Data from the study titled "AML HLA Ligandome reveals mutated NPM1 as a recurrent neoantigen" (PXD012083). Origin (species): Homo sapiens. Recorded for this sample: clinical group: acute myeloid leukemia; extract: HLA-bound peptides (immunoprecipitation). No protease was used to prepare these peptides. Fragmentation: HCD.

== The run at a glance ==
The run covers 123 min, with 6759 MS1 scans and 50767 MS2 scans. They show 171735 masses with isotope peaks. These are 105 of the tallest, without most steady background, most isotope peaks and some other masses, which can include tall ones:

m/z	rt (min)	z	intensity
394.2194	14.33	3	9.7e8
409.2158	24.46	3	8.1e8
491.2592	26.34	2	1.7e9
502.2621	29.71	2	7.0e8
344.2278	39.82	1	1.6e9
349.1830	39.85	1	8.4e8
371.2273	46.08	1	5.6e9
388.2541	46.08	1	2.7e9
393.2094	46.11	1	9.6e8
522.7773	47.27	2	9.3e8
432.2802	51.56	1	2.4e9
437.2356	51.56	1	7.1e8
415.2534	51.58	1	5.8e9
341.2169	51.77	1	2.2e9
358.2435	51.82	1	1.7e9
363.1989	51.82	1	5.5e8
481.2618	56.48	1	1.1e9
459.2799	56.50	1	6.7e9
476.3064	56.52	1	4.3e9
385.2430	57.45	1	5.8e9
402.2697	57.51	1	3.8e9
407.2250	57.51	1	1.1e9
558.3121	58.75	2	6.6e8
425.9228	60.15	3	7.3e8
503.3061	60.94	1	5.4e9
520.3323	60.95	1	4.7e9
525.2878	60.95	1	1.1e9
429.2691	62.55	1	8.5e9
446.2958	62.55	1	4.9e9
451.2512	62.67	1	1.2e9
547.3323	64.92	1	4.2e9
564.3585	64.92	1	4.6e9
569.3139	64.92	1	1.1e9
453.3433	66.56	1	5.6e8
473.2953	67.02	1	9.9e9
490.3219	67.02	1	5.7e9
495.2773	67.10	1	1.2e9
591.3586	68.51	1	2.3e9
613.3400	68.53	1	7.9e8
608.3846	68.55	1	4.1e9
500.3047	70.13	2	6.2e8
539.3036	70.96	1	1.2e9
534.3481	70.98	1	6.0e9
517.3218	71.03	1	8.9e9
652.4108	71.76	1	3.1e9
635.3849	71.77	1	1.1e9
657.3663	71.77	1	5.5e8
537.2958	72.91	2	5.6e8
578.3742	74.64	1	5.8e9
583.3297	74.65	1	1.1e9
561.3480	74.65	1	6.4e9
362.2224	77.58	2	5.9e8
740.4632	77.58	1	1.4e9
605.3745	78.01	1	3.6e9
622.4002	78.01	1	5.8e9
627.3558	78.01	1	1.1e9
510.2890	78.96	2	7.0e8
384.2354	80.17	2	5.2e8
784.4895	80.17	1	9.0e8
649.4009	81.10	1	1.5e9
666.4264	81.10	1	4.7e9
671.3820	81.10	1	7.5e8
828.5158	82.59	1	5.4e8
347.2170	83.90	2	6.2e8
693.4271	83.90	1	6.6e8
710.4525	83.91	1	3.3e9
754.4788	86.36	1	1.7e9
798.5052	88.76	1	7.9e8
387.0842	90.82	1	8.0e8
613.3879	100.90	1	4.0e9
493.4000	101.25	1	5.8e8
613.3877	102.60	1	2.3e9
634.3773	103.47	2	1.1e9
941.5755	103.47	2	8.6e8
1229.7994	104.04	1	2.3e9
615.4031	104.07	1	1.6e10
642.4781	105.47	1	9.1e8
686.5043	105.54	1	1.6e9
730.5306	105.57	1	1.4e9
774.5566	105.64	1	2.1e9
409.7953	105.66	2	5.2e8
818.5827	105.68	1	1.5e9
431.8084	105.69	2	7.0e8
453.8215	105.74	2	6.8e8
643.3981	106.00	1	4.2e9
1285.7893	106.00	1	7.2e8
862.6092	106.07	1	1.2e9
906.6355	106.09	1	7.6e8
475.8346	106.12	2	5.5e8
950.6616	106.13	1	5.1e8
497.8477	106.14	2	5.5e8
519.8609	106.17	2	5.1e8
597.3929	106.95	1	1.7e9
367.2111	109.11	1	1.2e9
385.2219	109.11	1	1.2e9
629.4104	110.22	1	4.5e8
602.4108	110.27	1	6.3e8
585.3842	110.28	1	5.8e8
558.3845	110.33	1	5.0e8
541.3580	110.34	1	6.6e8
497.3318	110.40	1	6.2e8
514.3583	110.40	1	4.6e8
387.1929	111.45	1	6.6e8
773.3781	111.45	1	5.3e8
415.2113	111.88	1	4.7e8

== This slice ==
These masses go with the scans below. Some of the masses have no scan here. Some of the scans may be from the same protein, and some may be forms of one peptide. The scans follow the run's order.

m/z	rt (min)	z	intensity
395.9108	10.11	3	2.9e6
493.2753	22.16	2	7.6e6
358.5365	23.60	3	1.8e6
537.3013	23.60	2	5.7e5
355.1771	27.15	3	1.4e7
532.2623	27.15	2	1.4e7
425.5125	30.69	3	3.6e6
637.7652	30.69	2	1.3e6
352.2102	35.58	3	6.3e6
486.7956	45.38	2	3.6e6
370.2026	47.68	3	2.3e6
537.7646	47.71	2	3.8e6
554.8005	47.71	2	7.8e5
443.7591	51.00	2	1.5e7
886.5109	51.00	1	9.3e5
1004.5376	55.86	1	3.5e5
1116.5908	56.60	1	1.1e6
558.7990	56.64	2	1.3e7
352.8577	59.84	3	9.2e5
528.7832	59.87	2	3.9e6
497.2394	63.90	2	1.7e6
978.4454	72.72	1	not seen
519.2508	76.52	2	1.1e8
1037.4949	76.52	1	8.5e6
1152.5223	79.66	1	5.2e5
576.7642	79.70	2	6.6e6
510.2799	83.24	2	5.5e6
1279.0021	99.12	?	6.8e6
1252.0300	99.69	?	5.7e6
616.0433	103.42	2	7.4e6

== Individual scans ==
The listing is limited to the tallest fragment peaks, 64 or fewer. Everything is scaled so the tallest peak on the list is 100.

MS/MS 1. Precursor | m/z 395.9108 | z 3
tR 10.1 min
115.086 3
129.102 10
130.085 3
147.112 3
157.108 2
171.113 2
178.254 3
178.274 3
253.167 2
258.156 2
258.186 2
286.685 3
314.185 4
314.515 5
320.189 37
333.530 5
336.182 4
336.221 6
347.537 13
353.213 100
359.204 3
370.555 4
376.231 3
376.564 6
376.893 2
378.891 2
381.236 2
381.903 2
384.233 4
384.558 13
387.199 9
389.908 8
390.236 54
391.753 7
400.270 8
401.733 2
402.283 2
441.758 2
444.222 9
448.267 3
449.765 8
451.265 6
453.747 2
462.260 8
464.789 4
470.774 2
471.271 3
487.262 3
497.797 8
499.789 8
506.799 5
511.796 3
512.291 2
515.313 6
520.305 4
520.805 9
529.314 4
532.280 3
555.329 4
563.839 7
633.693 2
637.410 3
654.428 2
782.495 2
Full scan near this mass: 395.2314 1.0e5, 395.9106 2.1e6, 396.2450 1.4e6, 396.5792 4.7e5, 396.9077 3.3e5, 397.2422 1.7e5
Match: RTEGARLRVK
Posterior probability: 0.99
Assignments:
| m/z | ion |
|---|---|
| 129.10 | y1-H2O |
| 130.09 | y1-NH3 |
| 147.11 | y1 |
| 258.16 | b2 |
| 258.19 | y4^2 |
| 336.18 | b6^2 |
| 359.20 | a3 |
| 387.20 | b3 |
| 389.91 | p-H2O^3 |
| 390.24 | p-NH3^3 |
| 391.75 | y7-NH3^2 |
| 400.27 | y7^2 |
| 402.28 | y3 |
| 444.22 | b4 |
| 462.26 | b8-NH3^2 |
| 464.79 | y8^2 |
| 470.77 | b8^2 |
| 506.80 | y9-NH3^2 |
| 511.80 | b9-NH3^2 |
| 515.31 | y9^2 |
| 520.31 | b9^2 |
| 782.50 | y7-NH3 |

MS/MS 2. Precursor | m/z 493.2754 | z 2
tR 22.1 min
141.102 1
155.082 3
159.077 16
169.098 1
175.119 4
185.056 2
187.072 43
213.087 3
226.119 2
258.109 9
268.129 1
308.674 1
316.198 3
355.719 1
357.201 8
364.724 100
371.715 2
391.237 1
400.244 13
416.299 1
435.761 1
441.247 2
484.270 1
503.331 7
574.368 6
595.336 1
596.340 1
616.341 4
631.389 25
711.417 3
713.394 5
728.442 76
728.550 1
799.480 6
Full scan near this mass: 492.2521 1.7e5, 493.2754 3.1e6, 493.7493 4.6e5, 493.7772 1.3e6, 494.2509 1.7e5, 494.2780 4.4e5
Match: DAAPGASKLR
Posterior probability: 0.99
Assignments:
| m/z | ion |
|---|---|
| 141.10 | AP-CO internal |
| 155.08 | PG internal |
| 159.08 | a2 |
| 169.10 | AP internal |
| 175.12 | y1 |
| 187.07 | b2 |
| 226.12 | APG internal |
| 258.11 | b3 |
| 316.20 | y6^2 |
| 355.72 | y7-H2O^2 |
| 364.72 | y7^2 |
| 391.24 | y8-H2O^2 |
| 400.24 | y8^2 |
| 416.30 | y3 |
| 435.76 | y9^2 |
| 441.25 | PGASK internal |
| 484.27 | p-H2O^2 |
| 503.33 | y4 |
| 574.37 | y5 |
| 631.39 | y6 |
| 711.42 | y7-NH3 |
| 728.44 | y7 |
| 799.48 | y8 |

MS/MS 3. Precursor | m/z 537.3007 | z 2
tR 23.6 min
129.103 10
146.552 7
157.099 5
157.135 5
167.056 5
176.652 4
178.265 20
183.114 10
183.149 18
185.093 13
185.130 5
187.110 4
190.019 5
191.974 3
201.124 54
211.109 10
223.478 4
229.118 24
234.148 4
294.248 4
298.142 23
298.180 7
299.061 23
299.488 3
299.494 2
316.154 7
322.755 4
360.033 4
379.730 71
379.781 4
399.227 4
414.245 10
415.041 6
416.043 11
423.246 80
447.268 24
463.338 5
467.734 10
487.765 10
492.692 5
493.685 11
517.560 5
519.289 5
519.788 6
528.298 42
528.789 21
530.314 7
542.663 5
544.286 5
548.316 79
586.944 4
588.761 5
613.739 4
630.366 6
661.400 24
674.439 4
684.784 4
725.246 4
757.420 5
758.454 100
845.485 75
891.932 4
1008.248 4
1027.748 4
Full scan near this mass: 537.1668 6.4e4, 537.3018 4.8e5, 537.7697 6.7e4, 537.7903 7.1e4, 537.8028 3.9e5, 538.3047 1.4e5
Match: EVSPITGRSK
Posterior probability: 0.99
Assignments:
| m/z | ion |
|---|---|
| 129.10 | y1-H2O |
| 157.10 | SP-CO internal |
| 185.09 | SP internal |
| 187.11 | VS internal |
| 201.12 | a2 |
| 211.11 | b2-H2O |
| 229.12 | b2 |
| 234.15 | y2 |
| 298.14 | b3-H2O |
| 316.15 | b3 |
| 379.73 | y7^2 |
| 399.23 | SPIT internal |
| 414.25 | y8-H2O^2 |
| 423.25 | y8^2 |
| 447.27 | y4 |
| 528.30 | p-H2O^2 |
| 528.79 | p-NH3^2 |
| 548.32 | y5 |
| 661.40 | y6 |
| 758.45 | y7 |
| 845.49 | y8 |

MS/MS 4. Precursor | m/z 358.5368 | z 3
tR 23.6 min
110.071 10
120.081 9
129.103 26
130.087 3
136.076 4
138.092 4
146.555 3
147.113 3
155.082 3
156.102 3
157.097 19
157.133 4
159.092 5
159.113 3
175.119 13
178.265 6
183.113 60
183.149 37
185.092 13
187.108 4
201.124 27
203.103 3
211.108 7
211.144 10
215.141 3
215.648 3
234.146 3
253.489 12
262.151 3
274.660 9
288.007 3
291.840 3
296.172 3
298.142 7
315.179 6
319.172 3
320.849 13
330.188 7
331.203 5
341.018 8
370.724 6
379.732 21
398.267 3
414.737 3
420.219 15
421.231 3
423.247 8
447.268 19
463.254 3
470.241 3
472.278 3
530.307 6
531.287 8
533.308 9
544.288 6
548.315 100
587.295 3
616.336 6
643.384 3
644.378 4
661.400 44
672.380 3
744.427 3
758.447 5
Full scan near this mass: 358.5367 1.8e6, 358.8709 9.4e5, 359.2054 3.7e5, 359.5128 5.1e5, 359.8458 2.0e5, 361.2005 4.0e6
Same neutral mass as scan 3, in a different charge state and at about the same time. The peaks in common include scan 3's y2, y4, y5, y6, y7, y7^2 and y8^2.
Match: EVSPITGRSK
Posterior probability: 0.99
Assignments:
| m/z | ion |
|---|---|
| 129.10 | y1-H2O |
| 130.09 | y1-NH3 |
| 147.11 | y1 |
| 157.10 | SP-CO internal |
| 159.11 | VS-CO internal |
| 183.15 | PI-CO internal |
| 185.09 | SP internal |
| 187.11 | VS internal |
| 201.12 | a2 |
| 211.11 | b2-H2O |
| 211.14 | PI internal |
| 215.14 | IT internal |
| 234.15 | y2 |
| 253.49 | y7^3 |
| 274.66 | y5^2 |
| 298.14 | b3-H2O |
| 315.18 | TGR internal |
| 331.20 | y6^2 |
| 370.72 | y7-H2O^2 |
| 379.73 | y7^2 |
| 414.74 | y8-NH3^2 |
| 423.25 | y8^2 |
| 447.27 | y4 |
| 530.31 | y5-H2O |
| 531.29 | y5-NH3 |
| 548.32 | y5 |
| 643.38 | y6-H2O |
| 644.38 | y6-NH3 |
| 661.40 | y6 |
| 758.45 | y7 |

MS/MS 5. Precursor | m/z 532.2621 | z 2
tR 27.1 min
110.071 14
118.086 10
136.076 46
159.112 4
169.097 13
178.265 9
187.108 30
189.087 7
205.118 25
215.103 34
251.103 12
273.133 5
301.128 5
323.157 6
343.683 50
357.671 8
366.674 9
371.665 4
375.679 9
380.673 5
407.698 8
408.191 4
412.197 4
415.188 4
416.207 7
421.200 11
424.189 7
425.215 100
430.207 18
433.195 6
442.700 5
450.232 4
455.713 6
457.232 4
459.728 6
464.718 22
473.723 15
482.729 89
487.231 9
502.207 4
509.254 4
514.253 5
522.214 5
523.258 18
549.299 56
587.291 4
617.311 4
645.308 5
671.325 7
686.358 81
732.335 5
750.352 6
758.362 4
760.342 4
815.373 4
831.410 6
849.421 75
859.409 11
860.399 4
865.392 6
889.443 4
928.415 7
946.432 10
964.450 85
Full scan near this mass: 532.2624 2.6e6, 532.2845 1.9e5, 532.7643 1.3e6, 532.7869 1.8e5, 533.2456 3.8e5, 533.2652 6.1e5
Match: VDYHRSTSV
Posterior probability: 0.99
Assignments:
| m/z | ion |
|---|---|
| 110.07 | H immonium |
| 118.09 | y1 |
| 136.08 | Y immonium |
| 187.11 | a2 |
| 189.09 | ST internal |
| 205.12 | y2 |
| 215.10 | b2 |
| 273.13 | YH-CO internal |
| 301.13 | YH internal |
| 343.68 | y6^2 |
| 416.21 | y7-H2O^2 |
| 421.20 | b7-H2O^2 |
| 425.22 | y7^2 |
| 430.21 | b7^2 |
| 457.23 | YHR internal |
| 464.72 | b8-H2O^2 |
| 473.72 | b8^2 |
| 482.73 | y8^2 |
| 523.26 | p-H2O^2 |
| 549.30 | y5 |
| 671.33 | b5 |
| 686.36 | y6 |
| 758.36 | b6 |
| 831.41 | y7-H2O |
| 849.42 | y7 |
| 859.41 | b7 |
| 946.43 | b8 |
| 964.45 | y8 |

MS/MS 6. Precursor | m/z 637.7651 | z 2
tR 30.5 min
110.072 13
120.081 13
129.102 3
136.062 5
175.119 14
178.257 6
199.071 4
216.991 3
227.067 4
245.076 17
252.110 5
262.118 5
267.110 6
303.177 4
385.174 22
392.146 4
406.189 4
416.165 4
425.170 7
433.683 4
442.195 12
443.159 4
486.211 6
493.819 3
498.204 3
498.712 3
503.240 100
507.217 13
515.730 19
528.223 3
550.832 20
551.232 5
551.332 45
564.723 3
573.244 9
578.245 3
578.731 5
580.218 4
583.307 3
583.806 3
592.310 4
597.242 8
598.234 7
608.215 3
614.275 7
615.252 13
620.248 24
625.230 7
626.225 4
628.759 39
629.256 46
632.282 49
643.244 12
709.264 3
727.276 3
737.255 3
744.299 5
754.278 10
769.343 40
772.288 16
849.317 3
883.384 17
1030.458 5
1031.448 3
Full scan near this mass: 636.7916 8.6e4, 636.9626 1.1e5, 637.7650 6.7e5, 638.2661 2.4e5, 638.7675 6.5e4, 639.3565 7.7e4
Match: EDFNHEPCQR
Posterior probability: 0.99
Assignments:
| m/z | ion |
|---|---|
| 110.07 | H immonium |
| 120.08 | F immonium |
| 175.12 | y1 |
| 227.07 | b2-H2O |
| 245.08 | b2 |
| 252.11 | NH internal |
| 262.12 | FN internal |
| 267.11 | HE internal |
| 303.18 | y2 |
| 385.17 | y6^2 |
| 392.15 | b3 |
| 406.19 | y3 |
| 433.68 | y7-NH3^2 |
| 442.20 | y7^2 |
| 486.21 | y4-NH3 |
| 503.24 | y4 |
| 507.22 | y8-NH3^2 |
| 515.73 | y8^2 |
| 528.22 | FNHE internal |
| 573.24 | y9^2 |
| 614.28 | y5-H2O |
| 615.25 | y5-NH3 |
| 625.23 | b5-H2O |
| 626.23 | b5-NH3 |
| 628.76 | p-H2O^2 |
| 629.26 | p-NH3^2 |
| 632.28 | y5 |
| 643.24 | b5 |
| 744.30 | a6 |
| 754.28 | b6-H2O |
| 769.34 | y6 |
| 772.29 | b6 |
| 883.38 | y7 |
| 1030.46 | y8 |

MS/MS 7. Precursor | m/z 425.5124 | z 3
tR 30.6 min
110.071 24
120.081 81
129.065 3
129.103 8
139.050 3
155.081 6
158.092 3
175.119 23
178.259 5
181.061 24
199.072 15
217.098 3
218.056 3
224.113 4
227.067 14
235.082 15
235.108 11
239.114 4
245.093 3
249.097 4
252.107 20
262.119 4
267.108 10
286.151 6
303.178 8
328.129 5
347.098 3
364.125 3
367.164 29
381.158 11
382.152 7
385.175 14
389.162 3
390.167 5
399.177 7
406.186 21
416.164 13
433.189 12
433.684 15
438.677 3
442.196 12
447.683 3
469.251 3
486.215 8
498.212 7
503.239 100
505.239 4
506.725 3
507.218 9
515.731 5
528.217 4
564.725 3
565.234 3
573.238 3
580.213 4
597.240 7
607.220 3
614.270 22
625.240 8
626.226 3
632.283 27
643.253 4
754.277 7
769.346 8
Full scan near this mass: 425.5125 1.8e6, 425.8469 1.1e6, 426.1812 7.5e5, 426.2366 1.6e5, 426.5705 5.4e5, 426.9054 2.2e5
Same neutral mass as scan 6, in a different charge state and at about the same time. The peaks in common include scan 6's y3, y4, y5, y6, y6^2, y7^2, y8^2 and y9^2.
Match: EDFNHEPCQR
Posterior probability: 0.99
Assignments:
| m/z | ion |
|---|---|
| 110.07 | H immonium |
| 120.08 | F immonium |
| 158.09 | y1-NH3 |
| 175.12 | y1 |
| 224.11 | NH-CO internal |
| 227.07 | b2-H2O |
| 239.11 | HE-CO internal |
| 249.10 | HE-H2O internal |
| 252.11 | NH internal |
| 262.12 | FN internal |
| 267.11 | HE internal |
| 286.15 | y2-NH3 |
| 303.18 | y2 |
| 385.18 | y6^2 |
| 389.16 | y3-NH3 |
| 399.18 | FNH internal |
| 406.19 | y3 |
| 433.19 | y7-H2O^2 |
| 433.68 | y7-NH3^2 |
| 442.20 | y7^2 |
| 486.22 | y4-NH3 |
| 503.24 | y4 |
| 506.73 | y8-H2O^2 |
| 507.22 | y8-NH3^2 |
| 515.73 | y8^2 |
| 528.22 | FNHE internal |
| 564.73 | y9-NH3^2 |
| 573.24 | y9^2 |
| 614.27 | y5-H2O |
| 625.24 | b5-H2O |
| 626.23 | b5-NH3 |
| 632.28 | y5 |
| 643.25 | b5 |
| 754.28 | b6-H2O |
| 769.35 | y6 |

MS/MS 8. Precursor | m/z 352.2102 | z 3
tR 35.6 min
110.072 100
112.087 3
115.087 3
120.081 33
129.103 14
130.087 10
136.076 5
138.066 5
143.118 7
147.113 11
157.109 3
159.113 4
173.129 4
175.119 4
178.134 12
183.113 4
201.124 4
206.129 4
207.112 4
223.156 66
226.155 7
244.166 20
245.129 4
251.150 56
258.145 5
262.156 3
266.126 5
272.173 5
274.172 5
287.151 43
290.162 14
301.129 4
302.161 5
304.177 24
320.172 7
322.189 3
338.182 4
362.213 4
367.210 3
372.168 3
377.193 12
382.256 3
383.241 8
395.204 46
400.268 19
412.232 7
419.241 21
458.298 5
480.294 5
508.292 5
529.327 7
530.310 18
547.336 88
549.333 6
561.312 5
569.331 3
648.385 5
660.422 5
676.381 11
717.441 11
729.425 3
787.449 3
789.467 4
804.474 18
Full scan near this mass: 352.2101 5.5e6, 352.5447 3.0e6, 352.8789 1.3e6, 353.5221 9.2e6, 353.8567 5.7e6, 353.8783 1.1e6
Match: HISGIFRPK
Posterior probability: 0.99
Assignments:
| m/z | ion |
|---|---|
| 110.07 | H immonium |
| 112.09 | R-NH3 immonium |
| 120.08 | F immonium |
| 129.10 | y1-H2O |
| 130.09 | y1-NH3 |
| 147.11 | y1 |
| 173.13 | IS-CO internal |
| 183.11 | IS-H2O internal |
| 201.12 | IS internal |
| 223.16 | a2 |
| 226.16 | y2-H2O |
| 244.17 | y2 |
| 251.15 | b2 |
| 258.15 | ISG internal |
| 274.17 | y4^2 |
| 304.18 | FR internal |
| 320.17 | b3-H2O |
| 338.18 | b3 |
| 367.21 | a4 |
| 377.19 | b4-H2O |
| 382.26 | y3-H2O |
| 383.24 | y3-NH3 |
| 395.20 | b4 |
| 400.27 | y3 |
| 480.29 | a5 |
| 508.29 | b5 |
| 529.33 | y4-H2O |
| 530.31 | y4-NH3 |
| 547.34 | y4 |
| 660.42 | y5 |
| 717.44 | y6 |
| 787.45 | y7-NH3 |
| 804.47 | y7 |

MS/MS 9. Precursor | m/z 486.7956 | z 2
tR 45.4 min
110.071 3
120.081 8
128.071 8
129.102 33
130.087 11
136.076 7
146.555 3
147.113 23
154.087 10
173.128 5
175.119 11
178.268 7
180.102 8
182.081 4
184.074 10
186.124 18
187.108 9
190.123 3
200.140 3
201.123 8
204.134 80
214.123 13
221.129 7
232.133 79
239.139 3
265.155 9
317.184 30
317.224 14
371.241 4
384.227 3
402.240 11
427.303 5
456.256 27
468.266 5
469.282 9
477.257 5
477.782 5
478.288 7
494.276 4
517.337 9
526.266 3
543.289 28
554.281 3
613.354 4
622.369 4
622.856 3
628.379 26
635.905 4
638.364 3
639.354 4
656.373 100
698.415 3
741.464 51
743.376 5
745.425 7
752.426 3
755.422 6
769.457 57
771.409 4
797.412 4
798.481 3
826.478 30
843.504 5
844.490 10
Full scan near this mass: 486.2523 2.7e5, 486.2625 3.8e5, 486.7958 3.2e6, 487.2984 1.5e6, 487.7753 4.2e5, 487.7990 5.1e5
Match: RLADSLIGK
Posterior probability: 0.99
Assignments:
| m/z | ion |
|---|---|
| 129.10 | y1-H2O |
| 130.09 | y1-NH3 |
| 147.11 | y1 |
| 173.13 | SL-CO internal |
| 186.12 | y2-H2O |
| 187.11 | y2-NH3 |
| 201.12 | SL internal |
| 204.13 | y2 |
| 456.26 | b4 |
| 478.29 | p-NH3^2 |
| 517.34 | y5 |
| 526.27 | b5-NH3 |
| 543.29 | b5 |
| 628.38 | a6 |
| 638.36 | b6-H2O |
| 656.37 | b6 |
| 741.46 | a7 |
| 752.43 | b7-NH3 |
| 769.46 | b7 |
| 798.48 | a8 |
| 826.48 | b8 |

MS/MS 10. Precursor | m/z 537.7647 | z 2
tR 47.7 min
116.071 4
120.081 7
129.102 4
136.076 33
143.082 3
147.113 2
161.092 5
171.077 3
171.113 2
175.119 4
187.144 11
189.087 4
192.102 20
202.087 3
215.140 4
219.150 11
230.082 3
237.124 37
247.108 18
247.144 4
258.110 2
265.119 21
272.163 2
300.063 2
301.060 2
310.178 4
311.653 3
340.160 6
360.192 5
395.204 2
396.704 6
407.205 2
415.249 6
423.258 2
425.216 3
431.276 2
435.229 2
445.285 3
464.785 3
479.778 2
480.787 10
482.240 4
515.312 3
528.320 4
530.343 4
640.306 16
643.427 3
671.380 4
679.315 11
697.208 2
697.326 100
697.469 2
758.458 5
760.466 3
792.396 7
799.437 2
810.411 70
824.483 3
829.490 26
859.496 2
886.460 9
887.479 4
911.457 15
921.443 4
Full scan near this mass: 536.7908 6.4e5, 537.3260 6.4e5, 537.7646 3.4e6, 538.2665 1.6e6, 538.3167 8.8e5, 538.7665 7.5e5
Match: YTIGTGSYGR
Posterior probability: 0.99
Assignments:
| m/z | ion |
|---|---|
| 136.08 | Y immonium |
| 171.11 | IG internal |
| 175.12 | y1 |
| 187.14 | TI-CO internal |
| 215.14 | TI internal |
| 237.12 | a2 |
| 247.11 | b2-H2O |
| 265.12 | b2 |
| 272.16 | TIG internal |
| 311.65 | y6-H2O^2 |
| 340.16 | y7-H2O^2 |
| 360.19 | b3-H2O |
| 395.20 | y3 |
| 396.70 | y8-H2O^2 |
| 435.23 | b4 |
| 482.24 | y4 |
| 640.31 | y6 |
| 679.32 | y7-H2O |
| 697.33 | y7 |
| 792.40 | y8-H2O |
| 810.41 | y8 |
| 911.46 | y9 |

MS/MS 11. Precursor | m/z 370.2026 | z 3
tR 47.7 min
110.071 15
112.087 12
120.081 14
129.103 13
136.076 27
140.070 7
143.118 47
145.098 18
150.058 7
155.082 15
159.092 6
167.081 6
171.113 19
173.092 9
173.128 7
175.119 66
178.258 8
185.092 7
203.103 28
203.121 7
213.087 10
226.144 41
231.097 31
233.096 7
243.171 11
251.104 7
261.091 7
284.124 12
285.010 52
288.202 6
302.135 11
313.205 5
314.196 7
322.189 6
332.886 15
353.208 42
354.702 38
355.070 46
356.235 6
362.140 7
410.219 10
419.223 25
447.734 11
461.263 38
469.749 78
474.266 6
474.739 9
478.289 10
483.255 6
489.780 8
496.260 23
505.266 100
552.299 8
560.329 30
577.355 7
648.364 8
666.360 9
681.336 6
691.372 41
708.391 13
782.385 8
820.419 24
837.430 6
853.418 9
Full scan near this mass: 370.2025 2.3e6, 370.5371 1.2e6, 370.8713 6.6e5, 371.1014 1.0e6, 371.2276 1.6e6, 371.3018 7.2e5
Match: VATEMVFRR
Posterior probability: 0.99
Assignments:
| m/z | ion |
|---|---|
| 112.09 | R-NH3 immonium |
| 120.08 | F immonium |
| 143.12 | a2 |
| 145.10 | AT-CO internal |
| 155.08 | AT-H2O internal |
| 171.11 | b2 |
| 173.09 | AT internal |
| 175.12 | y1 |
| 203.10 | TE-CO internal |
| 213.09 | TE-H2O internal |
| 231.10 | TE internal |
| 233.10 | EM-CO internal |
| 261.09 | EM internal |
| 284.12 | ATE-H2O internal |
| 302.14 | ATE internal |
| 314.20 | y2-NH3 |
| 354.70 | y5^2 |
| 362.14 | TEM internal |
| 410.22 | y6-H2O^2 |
| 419.22 | y6^2 |
| 461.26 | y3-NH3 |
| 469.75 | y7^2 |
| 478.29 | y3 |
| 496.26 | y8-H2O^2 |
| 505.27 | y8^2 |
| 560.33 | y4-NH3 |
| 577.36 | y4 |
| 691.37 | y5-NH3 |
| 708.39 | y5 |
| 820.42 | y6-NH3 |
| 837.43 | y6 |

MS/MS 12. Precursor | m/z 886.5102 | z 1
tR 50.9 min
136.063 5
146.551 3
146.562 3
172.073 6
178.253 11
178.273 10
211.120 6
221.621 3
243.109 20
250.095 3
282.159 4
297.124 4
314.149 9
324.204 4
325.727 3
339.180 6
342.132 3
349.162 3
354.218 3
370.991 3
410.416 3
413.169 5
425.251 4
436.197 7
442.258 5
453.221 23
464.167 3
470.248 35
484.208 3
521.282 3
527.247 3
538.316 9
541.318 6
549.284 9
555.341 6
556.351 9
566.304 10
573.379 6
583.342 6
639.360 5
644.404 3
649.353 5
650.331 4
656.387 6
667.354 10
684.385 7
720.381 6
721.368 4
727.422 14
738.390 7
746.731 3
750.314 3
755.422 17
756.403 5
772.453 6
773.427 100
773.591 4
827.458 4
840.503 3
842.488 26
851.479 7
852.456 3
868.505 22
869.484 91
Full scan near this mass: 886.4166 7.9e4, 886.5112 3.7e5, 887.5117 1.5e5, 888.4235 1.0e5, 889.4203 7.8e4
Match: NGAARLTAL
Posterior probability: 0.99
Assignments:
| m/z | ion |
|---|---|
| 172.07 | b2 |
| 243.11 | b3 |
| 297.12 | b4-NH3 |
| 314.15 | b4 |
| 442.26 | a5 |
| 453.22 | b5-NH3 |
| 470.25 | b5 |
| 555.34 | a6 |
| 556.35 | y5-NH3 |
| 566.30 | b6-NH3 |
| 573.38 | y5 |
| 583.34 | b6 |
| 644.40 | y6 |
| 656.39 | a7 |
| 667.35 | b7-NH3 |
| 684.39 | b7 |
| 727.42 | a8 |
| 738.39 | b8-NH3 |
| 755.42 | b8 |
| 772.45 | y8 |
| 868.51 | p-H2O |
| 869.48 | p-NH3 |

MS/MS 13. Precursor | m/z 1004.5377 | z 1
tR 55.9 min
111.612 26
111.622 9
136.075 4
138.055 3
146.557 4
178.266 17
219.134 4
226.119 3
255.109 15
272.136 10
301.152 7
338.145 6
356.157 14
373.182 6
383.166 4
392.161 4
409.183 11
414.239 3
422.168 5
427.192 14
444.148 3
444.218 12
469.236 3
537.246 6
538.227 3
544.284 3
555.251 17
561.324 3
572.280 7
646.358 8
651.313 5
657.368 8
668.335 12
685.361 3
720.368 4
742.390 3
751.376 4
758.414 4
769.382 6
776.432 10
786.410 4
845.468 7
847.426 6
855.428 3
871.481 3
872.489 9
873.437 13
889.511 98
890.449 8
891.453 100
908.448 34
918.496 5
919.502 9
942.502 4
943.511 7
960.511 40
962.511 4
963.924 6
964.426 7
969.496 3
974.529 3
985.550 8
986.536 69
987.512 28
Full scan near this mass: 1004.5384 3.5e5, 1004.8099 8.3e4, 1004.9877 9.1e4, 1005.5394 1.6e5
Match: DRTAQLTSL
Posterior probability: 0.99
Assignments:
| m/z | ion |
|---|---|
| 219.13 | y2 |
| 272.14 | b2 |
| 301.15 | TAQ internal |
| 373.18 | b3 |
| 427.19 | b4-NH3 |
| 444.22 | b4 |
| 544.28 | a5 |
| 555.25 | b5-NH3 |
| 561.32 | y5 |
| 572.28 | b5 |
| 657.37 | a6 |
| 668.34 | b6-NH3 |
| 685.36 | b6 |
| 758.41 | a7 |
| 769.38 | b7-NH3 |
| 786.41 | b7 |
| 855.43 | b8-H2O |
| 872.49 | y8-NH3 |
| 873.44 | b8 |
| 889.51 | y8 |
| 986.54 | p-H2O |
| 987.51 | p-NH3 |

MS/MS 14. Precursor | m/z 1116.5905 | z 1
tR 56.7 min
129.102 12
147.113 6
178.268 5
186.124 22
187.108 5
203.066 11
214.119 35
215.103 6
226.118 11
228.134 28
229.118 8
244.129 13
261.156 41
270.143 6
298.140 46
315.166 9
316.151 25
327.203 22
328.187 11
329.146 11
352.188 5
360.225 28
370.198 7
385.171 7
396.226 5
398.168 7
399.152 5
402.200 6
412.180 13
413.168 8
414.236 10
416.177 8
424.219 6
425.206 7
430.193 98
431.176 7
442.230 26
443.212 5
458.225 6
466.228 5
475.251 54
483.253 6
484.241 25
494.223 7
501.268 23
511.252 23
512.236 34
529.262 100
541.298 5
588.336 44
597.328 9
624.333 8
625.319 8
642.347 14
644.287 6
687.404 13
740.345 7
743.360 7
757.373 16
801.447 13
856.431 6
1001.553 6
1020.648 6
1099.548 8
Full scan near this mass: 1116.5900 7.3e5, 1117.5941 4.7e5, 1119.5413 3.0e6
Match: DSINVIDVNK
Posterior probability: 0.99
Assignments:
| m/z | ion |
|---|---|
| 129.10 | y1-H2O |
| 147.11 | y1 |
| 186.12 | NV-CO internal |
| 187.11 | DV-CO internal |
| 203.07 | b2 |
| 214.12 | NV internal |
| 215.10 | DV internal |
| 228.13 | IN internal |
| 229.12 | ID internal |
| 261.16 | y2 |
| 315.17 | SIN internal |
| 316.15 | b3 |
| 327.20 | INV internal |
| 328.19 | VID internal |
| 329.15 | DVN internal |
| 360.23 | y3 |
| 402.20 | a4 |
| 414.24 | SINV internal |
| 430.19 | b4 |
| 442.23 | NVID internal |
| 475.25 | y4 |
| 501.27 | a5 |
| 511.25 | b5-H2O |
| 512.24 | b5-NH3 |
| 529.26 | b5 |
| 588.34 | y5 |
| 624.33 | b6-H2O |
| 625.32 | b6-NH3 |
| 642.35 | b6 |
| 687.40 | y6 |
| 740.35 | b7-NH3 |
| 757.37 | b7 |
| 801.45 | y7 |

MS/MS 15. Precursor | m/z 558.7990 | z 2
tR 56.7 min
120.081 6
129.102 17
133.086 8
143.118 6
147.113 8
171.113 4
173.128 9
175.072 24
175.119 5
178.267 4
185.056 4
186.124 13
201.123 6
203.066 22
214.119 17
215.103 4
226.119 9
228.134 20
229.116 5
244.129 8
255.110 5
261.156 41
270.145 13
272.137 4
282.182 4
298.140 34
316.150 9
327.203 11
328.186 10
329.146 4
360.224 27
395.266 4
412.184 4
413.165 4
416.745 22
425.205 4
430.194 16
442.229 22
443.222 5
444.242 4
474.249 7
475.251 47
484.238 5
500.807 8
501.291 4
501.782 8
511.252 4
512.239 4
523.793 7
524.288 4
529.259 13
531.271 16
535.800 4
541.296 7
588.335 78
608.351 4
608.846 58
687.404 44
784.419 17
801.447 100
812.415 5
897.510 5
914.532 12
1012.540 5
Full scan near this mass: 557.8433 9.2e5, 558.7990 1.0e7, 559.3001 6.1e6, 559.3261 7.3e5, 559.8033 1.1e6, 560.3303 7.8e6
The same neutral mass as scan 14, at another charge and at about the same time. Recurring here: scan 14's b5, y1, y2, y3, y4, y5, y6 and y7.
Match: DSINVIDVNK
Posterior probability: 0.99
Assignments:
| m/z | ion |
|---|---|
| 129.10 | y1-H2O |
| 147.11 | y1 |
| 173.13 | SI-CO internal |
| 175.07 | a2 |
| 185.06 | b2-H2O |
| 186.12 | NV-CO internal |
| 201.12 | SI internal |
| 203.07 | b2 |
| 214.12 | NV internal |
| 215.10 | DV internal |
| 228.13 | IN internal |
| 229.12 | ID internal |
| 244.13 | y2-NH3 |
| 261.16 | y2 |
| 298.14 | b3-H2O |
| 316.15 | b3 |
| 327.20 | INV internal |
| 328.19 | VID internal |
| 329.15 | DVN internal |
| 360.22 | y3 |
| 412.18 | b4-H2O |
| 413.17 | b4-NH3 |
| 430.19 | b4 |
| 442.23 | NVID internal |
| 475.25 | y4 |
| 501.29 | y9^2 |
| 511.25 | b5-H2O |
| 512.24 | b5-NH3 |
| 529.26 | b5 |
| 588.34 | y5 |
| 687.40 | y6 |
| 784.42 | y7-NH3 |
| 801.45 | y7 |
| 897.51 | y8-NH3 |
| 914.53 | y8 |

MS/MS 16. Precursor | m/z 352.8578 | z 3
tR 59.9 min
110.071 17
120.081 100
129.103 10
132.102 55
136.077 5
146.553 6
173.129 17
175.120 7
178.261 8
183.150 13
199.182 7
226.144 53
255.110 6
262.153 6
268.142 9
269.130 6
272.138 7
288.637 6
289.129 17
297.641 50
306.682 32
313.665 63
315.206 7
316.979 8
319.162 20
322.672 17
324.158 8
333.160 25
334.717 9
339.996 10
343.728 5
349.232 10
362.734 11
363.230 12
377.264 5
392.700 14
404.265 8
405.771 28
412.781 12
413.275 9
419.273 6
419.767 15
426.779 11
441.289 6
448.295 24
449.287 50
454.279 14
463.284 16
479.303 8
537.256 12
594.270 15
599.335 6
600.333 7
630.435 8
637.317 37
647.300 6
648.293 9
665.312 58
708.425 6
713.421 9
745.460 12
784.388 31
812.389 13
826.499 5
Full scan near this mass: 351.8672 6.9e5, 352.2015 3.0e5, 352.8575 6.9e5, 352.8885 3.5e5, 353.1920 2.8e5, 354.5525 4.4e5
Match: QRHDGAFLI
Posterior probability: 0.98
Assignments:
| m/z | ion |
|---|---|
| 110.07 | H immonium |
| 120.08 | F immonium |
| 132.10 | y1 |
| 268.14 | b2-NH3 |
| 269.13 | b4^2 |
| 288.64 | b5-H2O^2 |
| 289.13 | b5-NH3^2 |
| 297.64 | b5^2 |
| 324.16 | b6-H2O^2 |
| 333.16 | b6^2 |
| 537.26 | b4 |
| 594.27 | b5 |
| 637.32 | a6 |
| 647.30 | b6-H2O |
| 665.31 | b6 |

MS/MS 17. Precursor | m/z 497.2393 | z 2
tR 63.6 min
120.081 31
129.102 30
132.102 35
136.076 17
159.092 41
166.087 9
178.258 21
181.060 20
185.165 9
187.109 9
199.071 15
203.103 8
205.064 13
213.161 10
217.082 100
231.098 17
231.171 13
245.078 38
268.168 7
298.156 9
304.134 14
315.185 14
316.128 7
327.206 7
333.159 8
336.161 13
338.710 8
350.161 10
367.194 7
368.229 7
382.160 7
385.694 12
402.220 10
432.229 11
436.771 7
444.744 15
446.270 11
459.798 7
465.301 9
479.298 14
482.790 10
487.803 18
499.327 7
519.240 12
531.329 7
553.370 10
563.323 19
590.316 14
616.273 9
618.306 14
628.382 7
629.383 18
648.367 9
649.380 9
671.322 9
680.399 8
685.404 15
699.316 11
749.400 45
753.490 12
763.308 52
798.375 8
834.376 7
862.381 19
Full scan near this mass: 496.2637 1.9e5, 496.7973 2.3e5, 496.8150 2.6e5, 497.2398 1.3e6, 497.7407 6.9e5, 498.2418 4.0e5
Match: DEWKGM[+15.9949]VL
Posterior probability: 0.98
Assignments:
| m/z | ion |
|---|---|
| 132.10 | y1 |
| 159.09 | W immonium |
| 213.16 | y2-H2O |
| 217.08 | a2 |
| 231.17 | y2 |
| 245.08 | b2 |
| 304.13 | GM[+15.9949]V internal |
| 333.16 | KGM[+15.9949] internal |
| 382.16 | b6^2 |
| 432.23 | KGM[+15.9949]V internal |
| 499.33 | y5-CH4SO |
| 519.24 | WKGM[+15.9949] internal |
| 563.32 | y5 |
| 616.27 | b5 |
| 685.40 | y6-CH4SO |
| 749.40 | y6 |
| 763.31 | b6 |
| 798.38 | b7-CH4SO |
| 862.38 | b7 |

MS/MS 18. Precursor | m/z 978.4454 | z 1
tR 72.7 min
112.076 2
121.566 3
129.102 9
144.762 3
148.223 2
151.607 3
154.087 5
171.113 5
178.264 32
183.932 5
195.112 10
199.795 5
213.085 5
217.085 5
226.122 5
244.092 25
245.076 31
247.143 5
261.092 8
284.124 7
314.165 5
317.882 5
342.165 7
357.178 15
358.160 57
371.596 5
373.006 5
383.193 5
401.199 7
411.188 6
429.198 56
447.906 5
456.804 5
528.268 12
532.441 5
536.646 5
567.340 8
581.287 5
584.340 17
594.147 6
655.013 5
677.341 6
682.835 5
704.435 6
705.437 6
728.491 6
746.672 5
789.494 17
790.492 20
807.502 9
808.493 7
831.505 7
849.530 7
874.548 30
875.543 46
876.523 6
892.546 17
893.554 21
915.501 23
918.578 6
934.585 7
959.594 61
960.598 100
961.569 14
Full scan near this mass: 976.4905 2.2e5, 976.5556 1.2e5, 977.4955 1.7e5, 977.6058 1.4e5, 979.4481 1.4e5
Match: DELAVATEM
Posterior probability: 0.80
Assignments:
| m/z | ion |
|---|---|
| 217.09 | a2 |
| 245.08 | b2 |
| 261.09 | y2-H2O |
| 358.16 | b3 |
| 411.19 | b4-H2O |
| 429.20 | b4 |
| 528.27 | b5 |
| 581.29 | b6-H2O |

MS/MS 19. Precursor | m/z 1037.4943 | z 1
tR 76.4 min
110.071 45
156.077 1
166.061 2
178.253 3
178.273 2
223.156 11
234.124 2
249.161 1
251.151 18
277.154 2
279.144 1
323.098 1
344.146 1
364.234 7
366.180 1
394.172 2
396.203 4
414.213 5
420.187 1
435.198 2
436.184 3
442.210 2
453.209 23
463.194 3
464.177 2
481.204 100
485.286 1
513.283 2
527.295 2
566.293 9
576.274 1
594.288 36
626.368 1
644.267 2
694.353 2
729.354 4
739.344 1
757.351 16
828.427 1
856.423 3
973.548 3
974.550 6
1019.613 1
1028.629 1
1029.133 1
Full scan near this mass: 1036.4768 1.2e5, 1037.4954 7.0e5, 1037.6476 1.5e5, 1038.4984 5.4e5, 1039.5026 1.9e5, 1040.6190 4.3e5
Match: DDIHIYVY
Posterior probability: 0.99
Assignments:
| m/z | ion |
|---|---|
| 110.07 | H immonium |
| 223.16 | IH-CO internal |
| 249.16 | IY-CO internal |
| 251.15 | IH internal |
| 277.15 | IY internal |
| 344.15 | b3 |
| 364.23 | IHI internal |
| 366.18 | DIH internal |
| 414.21 | HIY internal |
| 453.21 | a4 |
| 463.19 | b4-H2O |
| 481.20 | b4 |
| 513.28 | HIYV internal |
| 527.30 | IHIY internal |
| 566.29 | a5 |
| 576.27 | b5-H2O |
| 594.29 | b5 |
| 694.35 | y5 |
| 729.35 | a6 |
| 739.34 | b6-H2O |
| 757.35 | b6 |
| 828.43 | a7 |
| 856.42 | b7 |

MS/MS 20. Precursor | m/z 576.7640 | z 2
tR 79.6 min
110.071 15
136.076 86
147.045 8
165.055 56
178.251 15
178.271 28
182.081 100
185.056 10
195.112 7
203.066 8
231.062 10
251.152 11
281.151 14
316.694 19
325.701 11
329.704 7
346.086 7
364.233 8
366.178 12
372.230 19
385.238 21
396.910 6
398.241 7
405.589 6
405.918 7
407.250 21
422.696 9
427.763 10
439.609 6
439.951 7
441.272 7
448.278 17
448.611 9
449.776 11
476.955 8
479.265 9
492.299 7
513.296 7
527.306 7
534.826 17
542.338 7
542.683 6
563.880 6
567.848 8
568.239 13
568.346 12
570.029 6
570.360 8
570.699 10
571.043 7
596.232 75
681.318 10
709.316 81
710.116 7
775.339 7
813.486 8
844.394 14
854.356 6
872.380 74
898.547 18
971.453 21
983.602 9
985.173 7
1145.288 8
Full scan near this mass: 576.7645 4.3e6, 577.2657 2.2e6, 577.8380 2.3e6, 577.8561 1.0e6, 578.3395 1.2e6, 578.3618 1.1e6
Relative to scan 19, the neutral mass is about 115.03 Da heavier. Moved by the same mass: that scan's b4 to 596.23 (b5 here), b5 to 709.32 (b6 here), b6 to 872.38 (b7 here), b7 to 971.45 (b8 here).
Match: DDDIHIYVY
Posterior probability: 0.99
Assignments:
| m/z | ion |
|---|---|
| 110.07 | H immonium |
| 136.08 | Y immonium |
| 182.08 | y1 |
| 203.07 | a2 |
| 231.06 | b2 |
| 251.15 | IH internal |
| 281.15 | y2 |
| 346.09 | b3 |
| 364.23 | IHI internal |
| 366.18 | DIH internal |
| 479.27 | DIHI internal |
| 568.24 | a5 |
| 596.23 | b5 |
| 681.32 | a6 |
| 709.32 | b6 |
| 872.38 | b7 |
| 971.45 | b8 |

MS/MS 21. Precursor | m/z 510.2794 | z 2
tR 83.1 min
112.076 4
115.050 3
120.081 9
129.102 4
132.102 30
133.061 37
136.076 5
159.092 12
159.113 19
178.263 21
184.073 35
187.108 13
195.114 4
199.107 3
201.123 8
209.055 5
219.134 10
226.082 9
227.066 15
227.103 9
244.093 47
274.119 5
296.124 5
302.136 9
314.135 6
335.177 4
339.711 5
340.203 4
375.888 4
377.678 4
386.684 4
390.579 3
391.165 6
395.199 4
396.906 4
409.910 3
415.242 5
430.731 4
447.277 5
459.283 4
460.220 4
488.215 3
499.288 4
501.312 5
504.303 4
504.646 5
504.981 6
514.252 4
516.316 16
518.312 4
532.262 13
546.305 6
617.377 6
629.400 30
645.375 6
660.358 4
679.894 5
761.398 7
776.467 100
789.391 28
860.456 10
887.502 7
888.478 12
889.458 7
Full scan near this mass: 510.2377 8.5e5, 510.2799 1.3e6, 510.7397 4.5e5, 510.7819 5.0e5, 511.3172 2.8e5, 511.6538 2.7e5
Match: DQFLREVL
Posterior probability: 0.95
Assignments:
| m/z | ion |
|---|---|
| 120.08 | F immonium |
| 132.10 | y1 |
| 226.08 | b2-H2O |
| 227.07 | b2-NH3 |
| 244.09 | b2 |
| 386.68 | b6-NH3^2 |
| 391.17 | b3 |
| 395.20 | b6^2 |
| 499.29 | y4-NH3 |
| 516.32 | y4 |
| 546.31 | FLRE internal |
| 629.40 | y5 |
| 761.40 | a6 |
| 776.47 | y6 |
| 789.39 | b6 |
| 887.50 | y7-NH3 |

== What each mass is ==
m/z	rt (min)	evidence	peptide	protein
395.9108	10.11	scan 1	RTEGARLRVK	FES
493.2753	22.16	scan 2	DAAPGASKLR	CGAS
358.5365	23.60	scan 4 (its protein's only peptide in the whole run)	EVSPITGRSK	OMA1 (rests on one peptide)
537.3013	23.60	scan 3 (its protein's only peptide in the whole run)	EVSPITGRSK	OMA1 (rests on one peptide)
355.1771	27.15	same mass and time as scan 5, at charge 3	VDYHRSTSV	GRB2
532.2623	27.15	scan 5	VDYHRSTSV	GRB2
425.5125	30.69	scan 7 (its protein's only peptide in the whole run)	EDFNHEPCQR	ACTMAP (rests on one peptide)
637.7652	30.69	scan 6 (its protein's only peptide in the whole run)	EDFNHEPCQR	ACTMAP (rests on one peptide)
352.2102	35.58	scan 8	HISGIFRPK	FES
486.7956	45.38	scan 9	RLADSLIGK	SPIN4
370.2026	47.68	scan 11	VATEMVFRR	FES
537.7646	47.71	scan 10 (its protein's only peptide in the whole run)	YTIGTGSYGR	NEK2 (rests on one peptide)
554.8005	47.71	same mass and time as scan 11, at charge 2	VATEMVFRR	FES
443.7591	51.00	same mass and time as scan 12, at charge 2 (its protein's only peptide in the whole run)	NGAARLTAL	TGFBR1 (or a close relative) (rests on one peptide)
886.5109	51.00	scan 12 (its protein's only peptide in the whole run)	NGAARLTAL	TGFBR1 (or a close relative) (rests on one peptide)
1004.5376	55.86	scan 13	DRTAQLTSL	MTM1 (or a close relative)
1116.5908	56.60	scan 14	DSINVIDVNK	RABGGTB
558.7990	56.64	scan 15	DSINVIDVNK	RABGGTB
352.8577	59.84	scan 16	QRHDGAFLI	GRB2
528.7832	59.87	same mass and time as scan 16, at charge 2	QRHDGAFLI	GRB2
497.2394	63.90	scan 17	DEWKGM[+15.9949]VL	SPIN4
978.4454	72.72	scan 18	DELAVATEM (uncertain)	FES, if the peptide is right
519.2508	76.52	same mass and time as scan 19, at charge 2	DDIHIYVY	SPIN4
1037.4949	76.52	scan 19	DDIHIYVY	SPIN4
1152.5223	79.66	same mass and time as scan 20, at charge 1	DDDIHIYVY	SPIN4
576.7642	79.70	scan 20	DDDIHIYVY	SPIN4
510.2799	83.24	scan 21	DQFLREVL	DTNA
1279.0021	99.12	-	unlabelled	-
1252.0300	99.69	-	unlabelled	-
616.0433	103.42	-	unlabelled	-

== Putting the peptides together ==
- Scans 1, 8 and 11: 3 peptides of Tyrosine-protein kinase Fes/Fps (FES, P07332). These scans cover residues 319-327, 430-438 and 649-658 of its 822 residues. Scan 18 may belong here too.
- Scans 5 and 16: 2 peptides of Growth factor receptor-bound protein 2 (GRB2, P62993). These scans cover residues 77-85 and 132-140 of its 217 residues.
- Scans 9, 17, 19 and 20: 4 peptides of Spindlin-4 (SPIN4, Q56A73). These scans cover residues 113-121, 135-142 and 235-243 of its 249 residues.